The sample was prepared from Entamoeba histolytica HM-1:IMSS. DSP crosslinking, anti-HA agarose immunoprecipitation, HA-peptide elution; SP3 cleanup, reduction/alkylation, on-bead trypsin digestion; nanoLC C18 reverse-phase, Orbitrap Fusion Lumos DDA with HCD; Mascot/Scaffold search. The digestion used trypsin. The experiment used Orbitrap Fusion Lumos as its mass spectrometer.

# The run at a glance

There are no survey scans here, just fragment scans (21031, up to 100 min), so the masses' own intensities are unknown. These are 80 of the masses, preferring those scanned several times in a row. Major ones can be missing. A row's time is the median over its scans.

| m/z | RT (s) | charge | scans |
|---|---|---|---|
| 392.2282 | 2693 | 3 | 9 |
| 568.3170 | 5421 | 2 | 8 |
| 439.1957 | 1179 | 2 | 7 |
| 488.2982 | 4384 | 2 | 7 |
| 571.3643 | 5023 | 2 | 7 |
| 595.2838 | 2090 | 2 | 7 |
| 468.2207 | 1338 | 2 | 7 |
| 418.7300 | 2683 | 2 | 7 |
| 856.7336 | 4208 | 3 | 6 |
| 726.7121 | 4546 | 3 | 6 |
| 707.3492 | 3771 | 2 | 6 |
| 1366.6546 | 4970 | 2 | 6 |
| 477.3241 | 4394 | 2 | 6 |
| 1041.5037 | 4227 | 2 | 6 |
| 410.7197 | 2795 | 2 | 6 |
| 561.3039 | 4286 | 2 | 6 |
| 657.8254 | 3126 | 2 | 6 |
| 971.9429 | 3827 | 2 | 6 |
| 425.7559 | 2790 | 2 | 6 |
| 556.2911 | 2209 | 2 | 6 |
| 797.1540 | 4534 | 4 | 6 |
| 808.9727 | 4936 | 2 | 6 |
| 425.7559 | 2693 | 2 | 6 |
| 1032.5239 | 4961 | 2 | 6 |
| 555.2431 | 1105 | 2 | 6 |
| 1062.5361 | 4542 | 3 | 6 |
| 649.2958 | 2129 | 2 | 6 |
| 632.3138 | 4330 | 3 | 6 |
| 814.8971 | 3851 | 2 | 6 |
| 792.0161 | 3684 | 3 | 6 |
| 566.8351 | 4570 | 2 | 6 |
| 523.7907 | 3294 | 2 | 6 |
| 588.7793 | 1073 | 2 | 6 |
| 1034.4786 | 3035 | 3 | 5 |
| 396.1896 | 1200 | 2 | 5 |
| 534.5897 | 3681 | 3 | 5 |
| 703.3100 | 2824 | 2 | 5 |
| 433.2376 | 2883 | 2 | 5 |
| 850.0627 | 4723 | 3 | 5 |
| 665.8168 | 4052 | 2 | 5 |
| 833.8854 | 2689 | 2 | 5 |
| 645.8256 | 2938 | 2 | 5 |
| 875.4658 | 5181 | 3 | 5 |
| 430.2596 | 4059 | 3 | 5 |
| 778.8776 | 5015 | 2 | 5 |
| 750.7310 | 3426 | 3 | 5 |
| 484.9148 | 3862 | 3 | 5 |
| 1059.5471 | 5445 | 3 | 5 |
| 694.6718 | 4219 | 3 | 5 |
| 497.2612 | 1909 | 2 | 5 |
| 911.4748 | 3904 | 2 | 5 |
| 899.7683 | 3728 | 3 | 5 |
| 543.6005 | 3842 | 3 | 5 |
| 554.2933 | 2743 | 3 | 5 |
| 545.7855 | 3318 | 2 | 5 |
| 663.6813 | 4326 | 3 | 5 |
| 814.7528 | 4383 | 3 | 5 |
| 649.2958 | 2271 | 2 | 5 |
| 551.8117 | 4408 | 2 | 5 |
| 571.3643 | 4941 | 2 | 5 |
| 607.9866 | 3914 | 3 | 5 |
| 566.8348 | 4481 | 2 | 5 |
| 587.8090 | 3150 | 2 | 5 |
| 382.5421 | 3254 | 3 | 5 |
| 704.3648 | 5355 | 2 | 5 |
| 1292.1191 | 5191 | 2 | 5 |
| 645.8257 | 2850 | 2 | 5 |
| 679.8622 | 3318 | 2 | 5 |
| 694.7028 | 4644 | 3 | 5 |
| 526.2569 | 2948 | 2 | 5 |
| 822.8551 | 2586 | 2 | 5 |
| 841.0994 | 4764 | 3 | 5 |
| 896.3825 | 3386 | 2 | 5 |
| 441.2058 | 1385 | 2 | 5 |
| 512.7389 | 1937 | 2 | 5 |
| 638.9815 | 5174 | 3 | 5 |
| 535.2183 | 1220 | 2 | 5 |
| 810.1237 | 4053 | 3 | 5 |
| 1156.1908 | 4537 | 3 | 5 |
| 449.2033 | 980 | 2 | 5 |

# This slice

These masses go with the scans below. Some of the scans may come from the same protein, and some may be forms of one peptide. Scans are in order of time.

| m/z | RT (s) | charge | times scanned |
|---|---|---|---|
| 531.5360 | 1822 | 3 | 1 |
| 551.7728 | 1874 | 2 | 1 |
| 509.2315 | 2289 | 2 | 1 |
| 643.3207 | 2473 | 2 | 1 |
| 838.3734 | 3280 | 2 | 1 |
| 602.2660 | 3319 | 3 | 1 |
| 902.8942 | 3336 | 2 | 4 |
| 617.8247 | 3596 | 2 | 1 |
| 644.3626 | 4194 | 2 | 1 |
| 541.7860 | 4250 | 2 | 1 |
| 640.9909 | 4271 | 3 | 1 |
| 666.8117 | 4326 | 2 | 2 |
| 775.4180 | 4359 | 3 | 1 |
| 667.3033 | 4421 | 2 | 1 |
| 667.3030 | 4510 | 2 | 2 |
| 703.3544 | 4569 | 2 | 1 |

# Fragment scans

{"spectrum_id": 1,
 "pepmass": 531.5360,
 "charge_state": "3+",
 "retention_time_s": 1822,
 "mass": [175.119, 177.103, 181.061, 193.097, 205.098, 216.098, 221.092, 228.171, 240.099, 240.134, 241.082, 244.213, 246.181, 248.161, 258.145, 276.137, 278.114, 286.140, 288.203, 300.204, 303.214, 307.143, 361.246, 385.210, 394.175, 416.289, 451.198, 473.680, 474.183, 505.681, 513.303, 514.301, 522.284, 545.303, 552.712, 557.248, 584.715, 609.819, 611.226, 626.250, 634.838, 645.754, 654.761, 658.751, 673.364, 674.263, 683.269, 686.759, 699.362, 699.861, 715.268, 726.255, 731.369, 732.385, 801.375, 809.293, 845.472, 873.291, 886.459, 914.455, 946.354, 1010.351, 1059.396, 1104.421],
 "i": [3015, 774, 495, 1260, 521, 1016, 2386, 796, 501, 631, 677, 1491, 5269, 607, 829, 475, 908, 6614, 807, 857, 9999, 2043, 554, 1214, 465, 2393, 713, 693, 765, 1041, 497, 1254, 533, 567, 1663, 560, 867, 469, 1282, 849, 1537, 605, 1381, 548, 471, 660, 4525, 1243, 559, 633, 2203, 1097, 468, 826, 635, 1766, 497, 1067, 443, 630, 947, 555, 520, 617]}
Possible sequences:
  YGGFGTHM[+15.9949]DC[+57.0215]GSC[+57.0215]K	0.99
Source protein: NAD(+) diphosphatase (EHI_050760, C4LTU6)
Fragment ions: 683.269 y13-CH4SO++, 221.092 b2, 715.268 y13++, 307.143 y2, 809.293 y7-CH4SO, 552.712 y10-CH4SO++, 654.761 y12-CH4SO++, 611.226 y5, 193.097 a2, 686.759 y12++, 726.255 y6, 873.291 y7, 505.681 y8++, 946.354 y8-CH4SO, 278.114 b3, 584.715 y10++, 474.183 y8-CH4SO++ isotope, 451.198 y4, 473.680 y8-CH4SO++, 1104.421 y10-CH4SO, 1010.351 y8, 394.175 y3

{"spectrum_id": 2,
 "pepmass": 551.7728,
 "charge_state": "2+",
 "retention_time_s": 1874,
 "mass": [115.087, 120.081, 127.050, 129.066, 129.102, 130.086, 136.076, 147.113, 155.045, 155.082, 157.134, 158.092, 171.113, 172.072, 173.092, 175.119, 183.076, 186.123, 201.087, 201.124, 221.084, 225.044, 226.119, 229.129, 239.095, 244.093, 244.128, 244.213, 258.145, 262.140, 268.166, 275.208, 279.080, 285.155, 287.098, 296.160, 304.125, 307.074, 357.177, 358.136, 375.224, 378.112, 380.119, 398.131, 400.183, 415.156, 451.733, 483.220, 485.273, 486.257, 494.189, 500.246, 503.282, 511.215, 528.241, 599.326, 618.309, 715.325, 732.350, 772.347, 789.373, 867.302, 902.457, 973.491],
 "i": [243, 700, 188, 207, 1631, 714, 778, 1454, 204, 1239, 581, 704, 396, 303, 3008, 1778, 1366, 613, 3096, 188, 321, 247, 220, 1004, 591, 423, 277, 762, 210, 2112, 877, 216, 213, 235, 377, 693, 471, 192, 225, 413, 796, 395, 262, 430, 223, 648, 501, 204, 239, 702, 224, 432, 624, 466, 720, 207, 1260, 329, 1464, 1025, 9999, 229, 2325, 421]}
Possible sequences:
  EAIGNDQIDK	0.99
Source protein: NAD(+) diphosphatase (EHI_050760, C4LTU6)
Fragment ions: 789.373 y7, 201.087 b2, 173.092 a2, 902.457 y8, 262.140 y2, 129.102 y1-H2O, 732.350 y6, 147.113 y1, 183.076 b2-H2O, 618.309 y5, 772.347 y7-NH3, 375.224 y3, 130.086 y1-NH3, 486.257 y4-NH3, 296.160 b3-H2O, 415.156 int. GNDQ, 503.282 y4, 451.733 y8++, 244.093 int. DQ, 973.491 y9, 358.136 int. NDQ, 171.113 int. IG, 287.098 int. GND, 715.325 y6-NH3, 172.072 int. GN, 244.128 y2-H2O, 485.273 y4-H2O, 285.155 int. IGN, 357.177 int. DQI, 400.183 int. IGND

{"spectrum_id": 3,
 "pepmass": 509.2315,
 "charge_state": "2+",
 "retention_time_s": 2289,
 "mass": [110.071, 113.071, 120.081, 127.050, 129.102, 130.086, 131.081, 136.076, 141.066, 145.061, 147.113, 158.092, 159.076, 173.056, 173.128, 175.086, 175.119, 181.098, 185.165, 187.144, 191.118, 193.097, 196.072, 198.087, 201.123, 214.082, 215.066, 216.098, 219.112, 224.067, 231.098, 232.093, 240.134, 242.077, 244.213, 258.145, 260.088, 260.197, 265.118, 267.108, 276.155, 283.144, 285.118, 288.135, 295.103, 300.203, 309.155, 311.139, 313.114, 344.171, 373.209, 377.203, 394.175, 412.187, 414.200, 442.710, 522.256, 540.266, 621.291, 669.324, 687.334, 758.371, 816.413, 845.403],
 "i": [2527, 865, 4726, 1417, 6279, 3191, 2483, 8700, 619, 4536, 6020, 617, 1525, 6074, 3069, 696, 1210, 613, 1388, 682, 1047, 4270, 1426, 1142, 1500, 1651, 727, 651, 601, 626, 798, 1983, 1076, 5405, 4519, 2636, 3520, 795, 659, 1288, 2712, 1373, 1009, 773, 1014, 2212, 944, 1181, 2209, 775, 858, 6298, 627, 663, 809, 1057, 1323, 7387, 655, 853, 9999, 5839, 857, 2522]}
Possible sequences:
  DGSAFYTEK	0.99
Source protein: NAD(+) diphosphatase (EHI_050760, C4LTU6)
Fragment ions: 687.334 y5, 136.076 Y immonium, 540.266 y4, 377.203 y3, 129.102 y1-H2O, 173.056 b2, 147.113 y1, 758.371 y6, 242.077 b3-H2O, 120.081 F immonium, 145.061 a2, 260.088 b3, 130.086 y1-NH3, 276.155 y2, 258.145 y2-H2O, 845.403 y7, 131.081 int. SA-CO, 313.114 b4-H2O, 232.093 a3, 159.076 int. SA, 283.144 int. FY-CO, 522.256 y4-H2O, 311.139 int. FY, 198.087 int. GSA-H2O, 442.710 y8-H2O++, 191.118 int. AF-CO, 669.324 y5-H2O, 414.200 y7-H2O++, 231.098 int. TE, 344.171 y5++, 412.187 int. FYT, 265.118 int. YT, 216.098 int. GSA, 394.175 int. FYT-H2O, 141.066 int. SA-H2O, 219.112 int. AF

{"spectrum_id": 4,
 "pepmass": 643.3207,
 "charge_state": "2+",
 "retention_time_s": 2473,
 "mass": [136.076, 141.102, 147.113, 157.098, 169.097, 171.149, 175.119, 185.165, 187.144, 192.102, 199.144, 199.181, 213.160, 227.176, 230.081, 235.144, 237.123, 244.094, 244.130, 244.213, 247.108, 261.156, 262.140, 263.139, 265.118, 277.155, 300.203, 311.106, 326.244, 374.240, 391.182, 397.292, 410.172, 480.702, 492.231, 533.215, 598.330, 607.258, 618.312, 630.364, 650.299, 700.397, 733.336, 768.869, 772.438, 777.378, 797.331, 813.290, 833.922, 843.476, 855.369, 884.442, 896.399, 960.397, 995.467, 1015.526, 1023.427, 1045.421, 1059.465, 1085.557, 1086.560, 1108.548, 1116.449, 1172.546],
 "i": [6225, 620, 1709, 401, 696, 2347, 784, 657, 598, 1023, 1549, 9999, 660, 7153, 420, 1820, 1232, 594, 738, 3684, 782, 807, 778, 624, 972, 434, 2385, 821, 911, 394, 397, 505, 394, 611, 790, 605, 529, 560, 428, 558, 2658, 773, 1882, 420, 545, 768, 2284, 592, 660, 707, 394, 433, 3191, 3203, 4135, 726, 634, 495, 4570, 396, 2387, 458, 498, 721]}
Possible sequences:
  IIVYM[+15.9949]GTTEDK	0.99
Source protein: NAD(+) diphosphatase (EHI_050760, C4LTU6)
Fragment ions: 199.181 a2, 227.176 b2, 136.076 Y immonium, 1059.465 y9, 995.467 y9-CH4SO, 960.397 y8, 896.399 y8-CH4SO, 650.299 y6, 797.331 y7, 733.336 y7-CH4SO, 235.144 int. VY-CO, 147.113 y1, 326.244 b3, 311.106 int. YM[+15.9949], 492.231 y4, 262.140 y2, 244.130 y2-H2O, 1172.546 y10, 213.160 int. IV, 185.165 int. IV-CO, 263.139 int. VY, 480.702 y8++, 1108.548 y10-CH4SO, 391.182 y3, 410.172 int. VYM[+15.9949]

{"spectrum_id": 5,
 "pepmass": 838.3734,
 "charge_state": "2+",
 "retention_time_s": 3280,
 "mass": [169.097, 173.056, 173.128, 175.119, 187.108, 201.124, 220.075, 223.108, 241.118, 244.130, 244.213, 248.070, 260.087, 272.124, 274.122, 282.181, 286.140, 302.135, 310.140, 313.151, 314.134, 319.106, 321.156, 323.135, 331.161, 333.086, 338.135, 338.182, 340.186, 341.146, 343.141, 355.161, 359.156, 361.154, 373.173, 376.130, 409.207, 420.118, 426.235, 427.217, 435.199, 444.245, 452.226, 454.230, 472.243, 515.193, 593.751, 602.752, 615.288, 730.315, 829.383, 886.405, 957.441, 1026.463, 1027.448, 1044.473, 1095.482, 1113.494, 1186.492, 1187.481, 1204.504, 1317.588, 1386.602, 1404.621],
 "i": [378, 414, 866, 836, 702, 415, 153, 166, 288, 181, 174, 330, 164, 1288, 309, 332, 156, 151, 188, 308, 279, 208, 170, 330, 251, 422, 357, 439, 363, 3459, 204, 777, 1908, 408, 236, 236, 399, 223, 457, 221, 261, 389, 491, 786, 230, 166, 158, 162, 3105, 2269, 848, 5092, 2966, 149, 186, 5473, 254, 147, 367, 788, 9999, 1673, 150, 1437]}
Possible sequences:
  GDVSIC[+57.0215]SAGVDYNYR	0.99
Source protein: lysozyme (EHI_096570, C4LWG9)
Fragment ions: 1204.504 y10, 1044.473 y9, 886.405 y7, 341.146 b4-H2O, 615.288 y4, 957.441 y8, 730.315 y5, 359.156 b4, 1317.588 y11, 1404.621 y12, 272.124 b3, 173.128 int. SI-CO, 829.383 y6, 175.119 y1, 1187.481 y10-NH3, 454.230 b5-H2O, 187.108 int. VS, 452.226 y3, 338.182 y2, 201.124 int. SI, 173.056 b2, 361.154 int. SIC[+57.0215], 444.245 a5, 169.097 int. VS-H2O, 1186.492 y10-H2O, 248.070 int. C[+57.0215]S, 274.122 int. IC[+57.0215], 435.199 y3-NH3, 331.161 a4, 376.130 int. C[+57.0215]SAG, 472.243 b5, 319.106 int. C[+57.0215]SA, 343.141 int. SIC[+57.0215]-H2O, 1027.448 y9-NH3, 244.130 a3, 321.156 y2-NH3, 602.752 y10++, 593.751 y10-H2O++, 220.075 int. C[+57.0215]S-CO, 302.135 int. DVS, 1386.602 y12-H2O, 1026.463 y9-H2O

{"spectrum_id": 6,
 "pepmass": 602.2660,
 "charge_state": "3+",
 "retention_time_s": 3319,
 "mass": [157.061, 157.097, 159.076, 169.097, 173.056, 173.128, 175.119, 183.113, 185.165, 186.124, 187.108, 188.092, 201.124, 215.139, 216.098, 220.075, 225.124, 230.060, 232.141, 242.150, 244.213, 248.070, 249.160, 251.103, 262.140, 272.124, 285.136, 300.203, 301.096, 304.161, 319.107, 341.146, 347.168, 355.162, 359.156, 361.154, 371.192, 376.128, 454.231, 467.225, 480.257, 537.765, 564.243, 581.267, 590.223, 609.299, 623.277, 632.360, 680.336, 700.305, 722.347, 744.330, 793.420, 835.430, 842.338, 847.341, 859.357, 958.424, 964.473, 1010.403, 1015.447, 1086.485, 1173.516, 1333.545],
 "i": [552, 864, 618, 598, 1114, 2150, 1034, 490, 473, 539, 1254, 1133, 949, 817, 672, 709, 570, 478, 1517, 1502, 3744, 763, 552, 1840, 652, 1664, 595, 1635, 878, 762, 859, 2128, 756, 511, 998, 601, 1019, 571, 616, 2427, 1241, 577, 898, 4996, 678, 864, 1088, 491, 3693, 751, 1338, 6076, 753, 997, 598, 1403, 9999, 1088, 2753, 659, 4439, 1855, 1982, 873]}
Compared with scan 5, this peptide measures about 129.04 Da heavier. Recurring here: scan 5's b2, b3 and b4. Moved by the same mass: scan 5's y1 to 304.161 (y2 here), y2 to 467.225 (y3 here), y3 to 581.267 (y4 here), y4 to 744.330 (y5 here), y5 to 859.357 (y6 here).
Possible sequences:
  GDVSIC[+57.0215]SAGVDYNYRE	0.99
Source protein: lysozyme (EHI_096570, C4LWG9)
Fragment ions: 859.357 y6, 744.330 y5, 581.267 y4, 1015.447 y8, 467.225 y3, 173.128 int. SI-CO, 341.146 b4-H2O, 1173.516 y10, 1086.485 y9, 272.124 b3, 187.108 int. VS, 173.056 b2, 958.424 y7, 359.156 b4, 201.124 int. SI, 564.243 y4-NH3, 301.096 int. C[+57.0215]SA-H2O, 1333.545 y11, 157.097 int. GV, 319.107 int. C[+57.0215]SA, 248.070 int. C[+57.0215]S, 304.161 y2, 220.075 int. C[+57.0215]S-CO, 216.098 int. SAG, 159.076 int. SA, 454.231 b5-H2O, 361.154 int. SIC[+57.0215], 842.338 y6-NH3, 169.097 int. VS-H2O, 376.128 int. C[+57.0215]SAG, 183.113 int. SI-H2O, 230.060 int. C[+57.0215]S-H2O

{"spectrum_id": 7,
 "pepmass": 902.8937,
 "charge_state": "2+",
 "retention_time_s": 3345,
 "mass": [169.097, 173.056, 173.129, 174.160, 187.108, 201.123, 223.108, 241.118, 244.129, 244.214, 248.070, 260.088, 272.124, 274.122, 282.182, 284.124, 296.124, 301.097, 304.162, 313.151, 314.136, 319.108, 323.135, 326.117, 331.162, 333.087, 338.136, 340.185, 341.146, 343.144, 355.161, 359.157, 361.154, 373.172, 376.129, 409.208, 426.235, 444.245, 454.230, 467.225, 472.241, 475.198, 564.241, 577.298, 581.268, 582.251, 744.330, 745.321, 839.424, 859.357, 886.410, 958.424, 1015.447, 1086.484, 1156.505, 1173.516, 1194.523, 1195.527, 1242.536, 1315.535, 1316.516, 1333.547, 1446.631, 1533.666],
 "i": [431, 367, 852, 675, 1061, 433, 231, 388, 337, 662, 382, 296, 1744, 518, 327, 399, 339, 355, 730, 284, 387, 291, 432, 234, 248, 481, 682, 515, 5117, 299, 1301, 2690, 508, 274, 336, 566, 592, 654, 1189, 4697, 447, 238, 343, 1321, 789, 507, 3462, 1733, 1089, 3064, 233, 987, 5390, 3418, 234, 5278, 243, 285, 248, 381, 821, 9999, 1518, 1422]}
Same neutral mass as scan 6, in a different charge state and at about the same time. The peaks in common include scan 6's y4, y5, y6, y7, y8, y9, y10 and y11.
Possible sequences:
  GDVSIC[+57.0215]SAGVDYNYRE	0.99
Source protein: lysozyme (EHI_096570, C4LWG9)
Fragment ions: 1333.547 y11, 1015.447 y8, 1173.516 y10, 341.146 b4-H2O, 467.225 y3, 744.330 y5, 1086.484 y9, 859.357 y6, 359.157 b4, 272.124 b3, 1446.631 y12, 1533.666 y13, 454.230 b5-H2O, 187.108 int. VS, 958.424 y7, 173.129 int. SI-CO, 1316.516 y11-NH3, 581.268 y4, 304.162 y2, 444.245 a5, 274.122 int. IC[+57.0215], 361.154 int. SIC[+57.0215], 472.241 b5, 201.123 int. SI, 169.097 int. VS-H2O, 248.070 int. C[+57.0215]S, 1315.535 y11-H2O, 173.056 b2, 301.097 int. C[+57.0215]SA-H2O, 564.241 y4-NH3, 244.129 a3, 376.129 int. C[+57.0215]SAG, 343.144 int. SIC[+57.0215]-H2O, 319.108 int. C[+57.0215]SA, 331.162 a4

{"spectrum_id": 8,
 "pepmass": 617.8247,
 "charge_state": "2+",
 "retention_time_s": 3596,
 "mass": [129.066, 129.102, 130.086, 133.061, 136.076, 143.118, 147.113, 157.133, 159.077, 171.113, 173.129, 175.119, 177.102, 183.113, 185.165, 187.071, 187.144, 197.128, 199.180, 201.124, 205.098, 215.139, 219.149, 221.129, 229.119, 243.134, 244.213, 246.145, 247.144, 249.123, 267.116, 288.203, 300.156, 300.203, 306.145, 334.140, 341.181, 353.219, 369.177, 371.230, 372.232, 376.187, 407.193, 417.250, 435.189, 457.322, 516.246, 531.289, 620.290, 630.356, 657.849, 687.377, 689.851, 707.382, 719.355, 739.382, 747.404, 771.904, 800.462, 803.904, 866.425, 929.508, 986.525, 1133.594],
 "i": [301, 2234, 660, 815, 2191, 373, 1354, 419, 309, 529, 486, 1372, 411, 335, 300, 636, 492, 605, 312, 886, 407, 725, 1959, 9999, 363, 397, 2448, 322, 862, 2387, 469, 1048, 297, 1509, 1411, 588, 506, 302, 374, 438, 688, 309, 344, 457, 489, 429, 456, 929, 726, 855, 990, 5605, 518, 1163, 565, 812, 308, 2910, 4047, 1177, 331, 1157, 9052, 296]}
Possible sequences:
  TFGELGVNEIR	0.99
Source protein: HECT-type E3 ubiquitin transferase (EHI_010740, C4LYW1)
Fragment ions: 221.129 a2, 986.525 y9, 687.377 y6, 800.462 y7, 249.123 b2, 306.145 b3, 175.119 y1, 929.508 y8, 288.203 y2, 531.289 y4, 630.356 y5, 215.139 int. EL-CO, 187.071 int. GE, 334.140 int. FGE, 171.113 int. LG, 435.189 b4, 417.250 y3, 177.102 int. FG-CO, 205.098 int. FG, 243.134 int. EL, 143.118 int. LG-CO, 407.193 a4, 159.077 int. GE-CO, 300.156 int. GEL, 1133.594 y10

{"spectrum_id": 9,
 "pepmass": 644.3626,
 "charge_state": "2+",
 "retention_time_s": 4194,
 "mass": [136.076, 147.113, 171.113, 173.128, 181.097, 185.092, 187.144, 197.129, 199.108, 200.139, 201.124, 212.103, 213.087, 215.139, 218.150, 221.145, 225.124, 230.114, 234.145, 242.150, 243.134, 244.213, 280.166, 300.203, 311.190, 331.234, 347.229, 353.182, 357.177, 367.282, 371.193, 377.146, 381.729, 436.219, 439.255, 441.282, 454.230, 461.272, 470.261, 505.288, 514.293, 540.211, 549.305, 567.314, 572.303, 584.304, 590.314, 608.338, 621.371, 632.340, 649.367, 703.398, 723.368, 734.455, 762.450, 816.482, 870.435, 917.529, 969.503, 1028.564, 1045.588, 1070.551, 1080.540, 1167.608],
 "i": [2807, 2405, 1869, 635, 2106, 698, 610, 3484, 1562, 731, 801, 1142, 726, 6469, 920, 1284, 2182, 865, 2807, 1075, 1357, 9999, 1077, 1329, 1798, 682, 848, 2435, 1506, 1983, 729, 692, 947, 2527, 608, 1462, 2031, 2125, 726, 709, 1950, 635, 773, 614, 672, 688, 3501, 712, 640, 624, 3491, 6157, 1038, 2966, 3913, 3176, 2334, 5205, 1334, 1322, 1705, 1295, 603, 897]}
Possible sequences:
  ELQTLLENISK	0.99
Source protein: HECT-type E3 ubiquitin transferase (EHI_010740, C4LYW1)
Fragment ions: 215.139 a2, 703.398 y6, 917.529 y8, 590.314 y5, 816.482 y7, 234.145 y2, 353.182 b3-H2O, 147.113 y1, 225.124 b2-H2O, 461.272 y4, 454.230 b4-H2O, 514.293 y9-H2O++, 1045.588 y9, 357.177 int. LEN, 243.134 b2, 1028.564 y9-NH3, 212.103 int. QT-H2O, 242.150 int. LQ, 230.114 int. QT, 347.229 y3, 201.124 int. IS, 371.193 b3, 470.261 int. LLEN, 572.303 y5-H2O, 173.128 int. IS-CO, 567.314 b5-H2O

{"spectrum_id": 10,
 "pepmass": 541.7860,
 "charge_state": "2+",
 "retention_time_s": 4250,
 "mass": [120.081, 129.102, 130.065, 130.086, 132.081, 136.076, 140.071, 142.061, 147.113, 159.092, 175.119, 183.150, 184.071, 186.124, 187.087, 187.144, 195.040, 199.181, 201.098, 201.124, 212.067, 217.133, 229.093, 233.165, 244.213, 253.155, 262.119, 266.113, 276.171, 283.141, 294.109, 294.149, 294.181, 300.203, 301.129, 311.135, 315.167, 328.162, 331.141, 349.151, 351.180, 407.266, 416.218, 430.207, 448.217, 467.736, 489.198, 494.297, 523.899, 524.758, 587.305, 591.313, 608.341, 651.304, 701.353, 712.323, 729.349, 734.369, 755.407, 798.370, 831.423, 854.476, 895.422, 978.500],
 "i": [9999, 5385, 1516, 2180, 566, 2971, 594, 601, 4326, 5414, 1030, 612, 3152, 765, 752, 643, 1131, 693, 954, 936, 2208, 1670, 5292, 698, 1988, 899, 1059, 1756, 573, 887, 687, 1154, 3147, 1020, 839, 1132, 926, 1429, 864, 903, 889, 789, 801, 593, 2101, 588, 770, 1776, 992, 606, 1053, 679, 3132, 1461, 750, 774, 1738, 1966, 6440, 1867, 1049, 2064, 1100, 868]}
Possible sequences:
  NNVFNSLFK	0.99
Source protein: HECT-type E3 ubiquitin transferase (EHI_010740, C4LYW1)
Fragment ions: 120.081 F immonium, 755.407 y6, 129.102 y1-H2O, 229.093 b2, 147.113 y1, 294.181 y2, 608.341 y5, 212.067 b2-NH3, 130.086 y1-NH3, 448.217 int. VFNS, 854.476 y7, 494.297 y4, 328.162 b3, 311.135 b3-NH3, 262.119 int. FN, 201.098 a2, 201.124 int. SL, 315.167 int. NSL, 349.151 int. FNS, 331.141 int. FNS-H2O, 407.266 y3, 591.313 y5-NH3, 276.171 y2-H2O

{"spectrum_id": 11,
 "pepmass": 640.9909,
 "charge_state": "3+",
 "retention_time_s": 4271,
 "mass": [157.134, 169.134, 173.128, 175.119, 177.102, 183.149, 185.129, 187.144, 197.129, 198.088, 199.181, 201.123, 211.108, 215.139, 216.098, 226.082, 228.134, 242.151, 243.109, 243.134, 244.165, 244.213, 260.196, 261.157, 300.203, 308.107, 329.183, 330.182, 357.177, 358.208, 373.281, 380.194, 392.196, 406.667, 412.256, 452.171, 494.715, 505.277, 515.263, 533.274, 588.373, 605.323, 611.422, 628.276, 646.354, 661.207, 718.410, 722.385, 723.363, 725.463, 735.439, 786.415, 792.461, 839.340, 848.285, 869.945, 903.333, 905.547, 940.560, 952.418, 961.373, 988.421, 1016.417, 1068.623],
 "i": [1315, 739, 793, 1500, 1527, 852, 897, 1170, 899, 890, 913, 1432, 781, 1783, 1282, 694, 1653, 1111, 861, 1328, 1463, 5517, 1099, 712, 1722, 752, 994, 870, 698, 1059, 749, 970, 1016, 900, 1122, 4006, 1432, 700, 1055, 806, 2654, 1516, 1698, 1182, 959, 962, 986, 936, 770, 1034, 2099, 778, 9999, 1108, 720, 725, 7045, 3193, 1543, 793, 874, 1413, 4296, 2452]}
Possible sequences:
  LEHTM[+15.9949]C[+57.0215]DIIGFGSALIK	0.99
Source protein: NAD(+) diphosphatase (EHI_050760, C4LTU6)
Fragment ions: 792.461 y8, 903.333 b7, 1016.417 b8, 452.171 b7++, 905.547 y9, 588.373 y6, 735.439 y7, 215.139 a2, 988.421 a8, 243.134 b2, 157.134 int. AL-CO, 216.098 int. GSA, 628.276 b5, 187.144 y3++, 839.340 b7-CH4SO, 260.196 y2, 329.183 int. GSAL, 718.410 y7-NH3, 380.194 b3, 185.129 int. AL, 198.088 int. GSA-H2O, 952.418 b8-CH4SO, 373.281 y3

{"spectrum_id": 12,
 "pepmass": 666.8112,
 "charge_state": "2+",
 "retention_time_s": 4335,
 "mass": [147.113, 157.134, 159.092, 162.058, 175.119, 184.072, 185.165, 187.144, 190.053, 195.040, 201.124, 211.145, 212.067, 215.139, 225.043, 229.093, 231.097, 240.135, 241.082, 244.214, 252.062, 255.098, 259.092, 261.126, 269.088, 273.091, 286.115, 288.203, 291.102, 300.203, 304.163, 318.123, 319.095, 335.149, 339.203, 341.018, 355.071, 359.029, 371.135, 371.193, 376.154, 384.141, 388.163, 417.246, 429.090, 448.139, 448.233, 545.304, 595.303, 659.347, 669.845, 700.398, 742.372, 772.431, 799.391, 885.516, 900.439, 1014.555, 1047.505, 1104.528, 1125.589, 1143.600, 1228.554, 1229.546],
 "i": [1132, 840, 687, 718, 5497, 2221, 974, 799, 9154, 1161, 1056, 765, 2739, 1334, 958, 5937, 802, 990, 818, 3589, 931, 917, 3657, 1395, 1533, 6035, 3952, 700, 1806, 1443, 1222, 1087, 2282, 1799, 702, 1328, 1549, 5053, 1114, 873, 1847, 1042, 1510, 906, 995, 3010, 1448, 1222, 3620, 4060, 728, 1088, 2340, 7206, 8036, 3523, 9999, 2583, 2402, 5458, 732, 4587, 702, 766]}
Possible sequences:
  NNGFTGFFIC[+57.0215]R	0.99
Source protein: lysozyme (EHI_096570, C4LWG9)
Fragment ions: 900.439 y7, 799.391 y6, 229.093 b2, 175.119 y1, 1104.528 y9, 286.115 b3, 595.303 y4, 212.067 b2-NH3, 1047.505 y8, 742.372 y5, 335.149 y2, 269.088 b3-NH3, 448.233 y3, 318.123 y2-NH3

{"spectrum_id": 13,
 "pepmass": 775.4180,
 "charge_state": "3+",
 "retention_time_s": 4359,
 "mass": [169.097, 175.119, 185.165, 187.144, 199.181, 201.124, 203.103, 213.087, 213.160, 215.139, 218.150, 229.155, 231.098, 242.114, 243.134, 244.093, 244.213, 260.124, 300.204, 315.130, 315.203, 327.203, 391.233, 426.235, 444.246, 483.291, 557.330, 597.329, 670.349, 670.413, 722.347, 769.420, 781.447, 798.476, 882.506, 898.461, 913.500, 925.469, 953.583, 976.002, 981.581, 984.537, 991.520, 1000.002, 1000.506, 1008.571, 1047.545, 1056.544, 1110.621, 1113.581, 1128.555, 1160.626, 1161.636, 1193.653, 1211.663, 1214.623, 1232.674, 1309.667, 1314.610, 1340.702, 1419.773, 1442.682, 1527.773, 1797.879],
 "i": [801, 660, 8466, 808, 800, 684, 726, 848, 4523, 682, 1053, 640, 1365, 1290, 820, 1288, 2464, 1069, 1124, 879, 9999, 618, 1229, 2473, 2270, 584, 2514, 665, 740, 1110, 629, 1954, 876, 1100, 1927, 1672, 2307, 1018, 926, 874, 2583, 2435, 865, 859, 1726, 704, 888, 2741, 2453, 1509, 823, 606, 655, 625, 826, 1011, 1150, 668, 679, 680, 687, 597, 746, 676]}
Possible sequences:
  VIIGDRDLVETEADQILEPAK	0.99
Source protein: diphthine methyl ester synthase (EHI_127240, C4LWZ7)
Fragment ions: 315.203 y3, 185.165 a2, 213.160 b2, 1056.544 y19++, 981.581 b9, 557.330 y5, 426.235 y4-H2O, 1110.621 b10, 984.537 y9, 913.500 y8, 444.246 y4, 769.420 b7, 882.506 b8, 1000.506 y18++ isotope, 1113.581 y10, 231.098 int. ET, 244.093 int. DQ, 670.413 y6, 798.476 y7, 218.150 y2, 1214.623 y11, 953.583 a9, 1047.545 y19-H2O++, 315.130 int. ADQ, 781.447 y7-NH3, 1000.002 y18++, 213.087 int. ET-H2O, 1211.663 b11, 243.134 int. LE, 169.097 int. PA, 203.103 int. ET-CO, 201.124 y2-NH3, 215.139 int. LE-CO, 1340.702 b12, 597.329 b11-H2O++, 1193.653 b11-H2O

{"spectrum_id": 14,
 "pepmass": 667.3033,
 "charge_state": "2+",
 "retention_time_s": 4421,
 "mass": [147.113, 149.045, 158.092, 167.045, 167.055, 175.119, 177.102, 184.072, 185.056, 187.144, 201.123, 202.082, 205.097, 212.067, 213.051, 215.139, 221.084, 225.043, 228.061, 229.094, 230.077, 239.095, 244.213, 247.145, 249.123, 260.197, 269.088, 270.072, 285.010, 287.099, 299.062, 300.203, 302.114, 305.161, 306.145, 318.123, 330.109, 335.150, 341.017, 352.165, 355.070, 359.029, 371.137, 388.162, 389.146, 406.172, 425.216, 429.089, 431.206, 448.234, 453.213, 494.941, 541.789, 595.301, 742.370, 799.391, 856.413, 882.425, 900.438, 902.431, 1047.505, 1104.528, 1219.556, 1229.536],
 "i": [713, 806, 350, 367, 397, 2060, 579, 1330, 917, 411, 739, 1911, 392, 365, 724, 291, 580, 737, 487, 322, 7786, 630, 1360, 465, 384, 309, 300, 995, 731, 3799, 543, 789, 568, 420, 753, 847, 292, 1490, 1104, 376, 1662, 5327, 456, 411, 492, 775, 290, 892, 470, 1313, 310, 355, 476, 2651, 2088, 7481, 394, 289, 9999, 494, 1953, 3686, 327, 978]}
Relative to scan 12, this peptide measures about 0.98 Da heavier. The peaks in common include that scan's y2, y3, y4, y5, y6, y7, y8 and y9. Shifted by that mass: that scan's b2 to 230.077, b3 to 287.099.
Possible sequences:
  NN[+0.9840]GFTGFFIC[+57.0215]R	0.95
Source protein: lysozyme (EHI_096570, C4LWG9)
Fragment ions: 900.438 y7, 230.077 b2, 799.391 y6, 287.099 b3, 1104.528 y9, 595.301 y4, 742.370 y5, 175.119 y1, 1047.505 y8, 202.082 a2, 335.150 y2, 448.234 y3, 270.072 b3-NH3, 318.123 y2-NH3, 306.145 int. GFT, 213.051 b2-NH3, 177.102 int. GF-CO, 431.206 y3-NH3, 205.097 int. GF, 249.123 int. FT, 352.165 int. GFF, 212.067 b2-H2O, 158.092 y1-NH3, 1219.556 y10, 453.213 int. FTGF, 269.088 b3-H2O, 882.425 y7-H2O

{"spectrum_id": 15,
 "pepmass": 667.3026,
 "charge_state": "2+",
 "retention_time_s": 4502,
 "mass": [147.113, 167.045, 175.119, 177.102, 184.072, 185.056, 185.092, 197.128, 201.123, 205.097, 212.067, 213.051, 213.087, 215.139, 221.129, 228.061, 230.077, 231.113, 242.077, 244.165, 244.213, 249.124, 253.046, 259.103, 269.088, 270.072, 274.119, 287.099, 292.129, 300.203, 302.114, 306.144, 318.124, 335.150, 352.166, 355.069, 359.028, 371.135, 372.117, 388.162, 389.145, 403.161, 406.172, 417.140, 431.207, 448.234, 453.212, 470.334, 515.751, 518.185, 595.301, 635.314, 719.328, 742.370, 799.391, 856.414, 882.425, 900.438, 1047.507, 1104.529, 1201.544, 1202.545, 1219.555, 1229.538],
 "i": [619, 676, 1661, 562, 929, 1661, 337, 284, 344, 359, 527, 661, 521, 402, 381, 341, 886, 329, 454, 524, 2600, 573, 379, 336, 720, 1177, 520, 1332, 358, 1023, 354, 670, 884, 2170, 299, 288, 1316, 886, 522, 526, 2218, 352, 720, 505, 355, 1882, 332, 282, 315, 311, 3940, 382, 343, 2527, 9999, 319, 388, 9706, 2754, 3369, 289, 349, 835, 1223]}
The same precursor as scan 14. Shared peaks include that scan's y3, y4, y5, y6, y7, y8, y9 and y10.
Possible sequences:
  NN[+0.9840]GFTGFFIC[+57.0215]R	0.98
Source protein: lysozyme (EHI_096570, C4LWG9)
Fragment ions: 799.391 y6, 900.438 y7, 595.301 y4, 1104.529 y9, 1047.507 y8, 742.370 y5, 335.150 y2, 448.234 y3, 175.119 y1, 287.099 b3, 270.072 b3-NH3, 230.077 b2, 318.124 y2-NH3, 1219.555 y10, 269.088 b3-H2O, 306.144 int. GFT, 213.051 b2-NH3, 249.124 int. FT, 177.102 int. GF-CO, 212.067 b2-H2O, 417.140 b4-NH3, 882.425 y7-H2O, 221.129 int. FT-CO, 205.097 int. GF, 431.207 y3-NH3, 1202.545 y10-H2O isotope, 259.103 a3, 453.212 int. FTGF, 231.113 int. FT-H2O, 518.185 b5-NH3, 352.166 int. GFF, 1201.544 y10-H2O

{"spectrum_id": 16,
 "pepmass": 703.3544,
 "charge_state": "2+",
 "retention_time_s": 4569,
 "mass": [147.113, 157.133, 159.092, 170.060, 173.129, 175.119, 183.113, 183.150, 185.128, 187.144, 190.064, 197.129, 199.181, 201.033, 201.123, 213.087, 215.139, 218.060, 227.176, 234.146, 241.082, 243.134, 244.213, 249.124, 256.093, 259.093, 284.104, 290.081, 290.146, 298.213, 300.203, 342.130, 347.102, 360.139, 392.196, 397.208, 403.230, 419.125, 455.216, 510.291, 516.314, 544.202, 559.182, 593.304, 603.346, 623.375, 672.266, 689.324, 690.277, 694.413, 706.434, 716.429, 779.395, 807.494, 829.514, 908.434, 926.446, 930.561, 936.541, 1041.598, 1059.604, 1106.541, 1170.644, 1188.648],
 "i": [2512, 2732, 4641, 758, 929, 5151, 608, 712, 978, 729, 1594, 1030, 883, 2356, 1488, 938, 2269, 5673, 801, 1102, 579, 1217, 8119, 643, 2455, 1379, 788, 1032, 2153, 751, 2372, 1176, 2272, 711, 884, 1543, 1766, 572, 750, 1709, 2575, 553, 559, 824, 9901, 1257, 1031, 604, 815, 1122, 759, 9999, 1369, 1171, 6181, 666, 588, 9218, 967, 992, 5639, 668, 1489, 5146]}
Possible sequences:
  GC[+57.0215]EETLISLIDR	0.99
Source protein: HECT-type E3 ubiquitin transferase (EHI_010740, C4LYW1)
Fragment ions: 716.429 y6, 603.346 y5, 930.561 y8, 829.514 y7, 218.060 b2, 1059.604 y9, 175.119 y1, 1188.648 y10, 516.314 y4, 347.102 b3, 215.139 int. TL, 290.146 y2, 403.230 y3, 190.064 a2, 1170.644 y10-H2O, 201.123 int. IS, 259.093 int. EE, 342.130 int. EET-H2O, 290.081 int. C[+57.0215]E, 672.266 b6-H2O, 197.129 int. TL-H2O, 1041.598 y9-H2O, 173.129 int. IS-CO, 199.181 int. LI-CO, 690.277 b6, 227.176 int. LI, 187.144 int. TL-CO, 360.139 int. EET, 183.113 int. IS-H2O, 241.082 int. EE-H2O, 419.125 int. C[+57.0215]EE, 559.182 b5-H2O

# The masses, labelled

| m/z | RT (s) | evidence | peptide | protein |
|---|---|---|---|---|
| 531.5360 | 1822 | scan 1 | YGGFGTHM[+15.9949]DC[+57.0215]GSC[+57.0215]K | NAD(+) diphosphatase (C4LTU6) |
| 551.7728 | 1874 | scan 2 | EAIGNDQIDK | NAD(+) diphosphatase (C4LTU6) |
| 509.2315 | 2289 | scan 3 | DGSAFYTEK | NAD(+) diphosphatase (C4LTU6) |
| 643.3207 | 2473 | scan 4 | IIVYM[+15.9949]GTTEDK | NAD(+) diphosphatase (C4LTU6) |
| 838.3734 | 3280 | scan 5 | GDVSIC[+57.0215]SAGVDYNYR | lysozyme (C4LWG9) |
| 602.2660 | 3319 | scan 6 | GDVSIC[+57.0215]SAGVDYNYRE | lysozyme (C4LWG9) |
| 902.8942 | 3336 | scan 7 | GDVSIC[+57.0215]SAGVDYNYRE | lysozyme (C4LWG9) |
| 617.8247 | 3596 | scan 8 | TFGELGVNEIR | HECT-type E3 ubiquitin transferase (C4LYW1) |
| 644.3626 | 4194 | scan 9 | ELQTLLENISK | HECT-type E3 ubiquitin transferase (C4LYW1) |
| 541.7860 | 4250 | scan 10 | NNVFNSLFK | HECT-type E3 ubiquitin transferase (C4LYW1) |
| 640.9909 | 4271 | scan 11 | LEHTM[+15.9949]C[+57.0215]DIIGFGSALIK | NAD(+) diphosphatase (C4LTU6) |
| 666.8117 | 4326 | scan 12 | NNGFTGFFIC[+57.0215]R | lysozyme (C4LWG9) |
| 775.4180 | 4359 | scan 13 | VIIGDRDLVETEADQILEPAK | diphthine methyl ester synthase (C4LWZ7) |
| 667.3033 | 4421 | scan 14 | NN[+0.9840]GFTGFFIC[+57.0215]R | lysozyme (C4LWG9) |
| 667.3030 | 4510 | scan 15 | NN[+0.9840]GFTGFFIC[+57.0215]R | lysozyme (C4LWG9) |
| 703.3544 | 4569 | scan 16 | GC[+57.0215]EETLISLIDR | HECT-type E3 ubiquitin transferase (C4LYW1) |

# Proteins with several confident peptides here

- Scans 1, 2, 3, 4 and 11: 5 peptides of NAD(+) diphosphatase (EHI_050760, C4LTU6). These scans cover residues 9-18, 45-53, 62-72, 97-113 and 130-143 of its 294 residues.
- Scans 5, 6, 7, 12, 14 and 15: 3 peptides of lysozyme (EHI_096570, C4LWG9). These scans cover residues 34-44 and 197-212 of its 212 residues.
- Scans 8, 9, 10 and 16: 4 peptides of HECT-type E3 ubiquitin transferase (EHI_010740, C4LYW1). These scans cover residues 814-825, 1564-1574, 1628-1638 and 1786-1794 of its 2126 residues.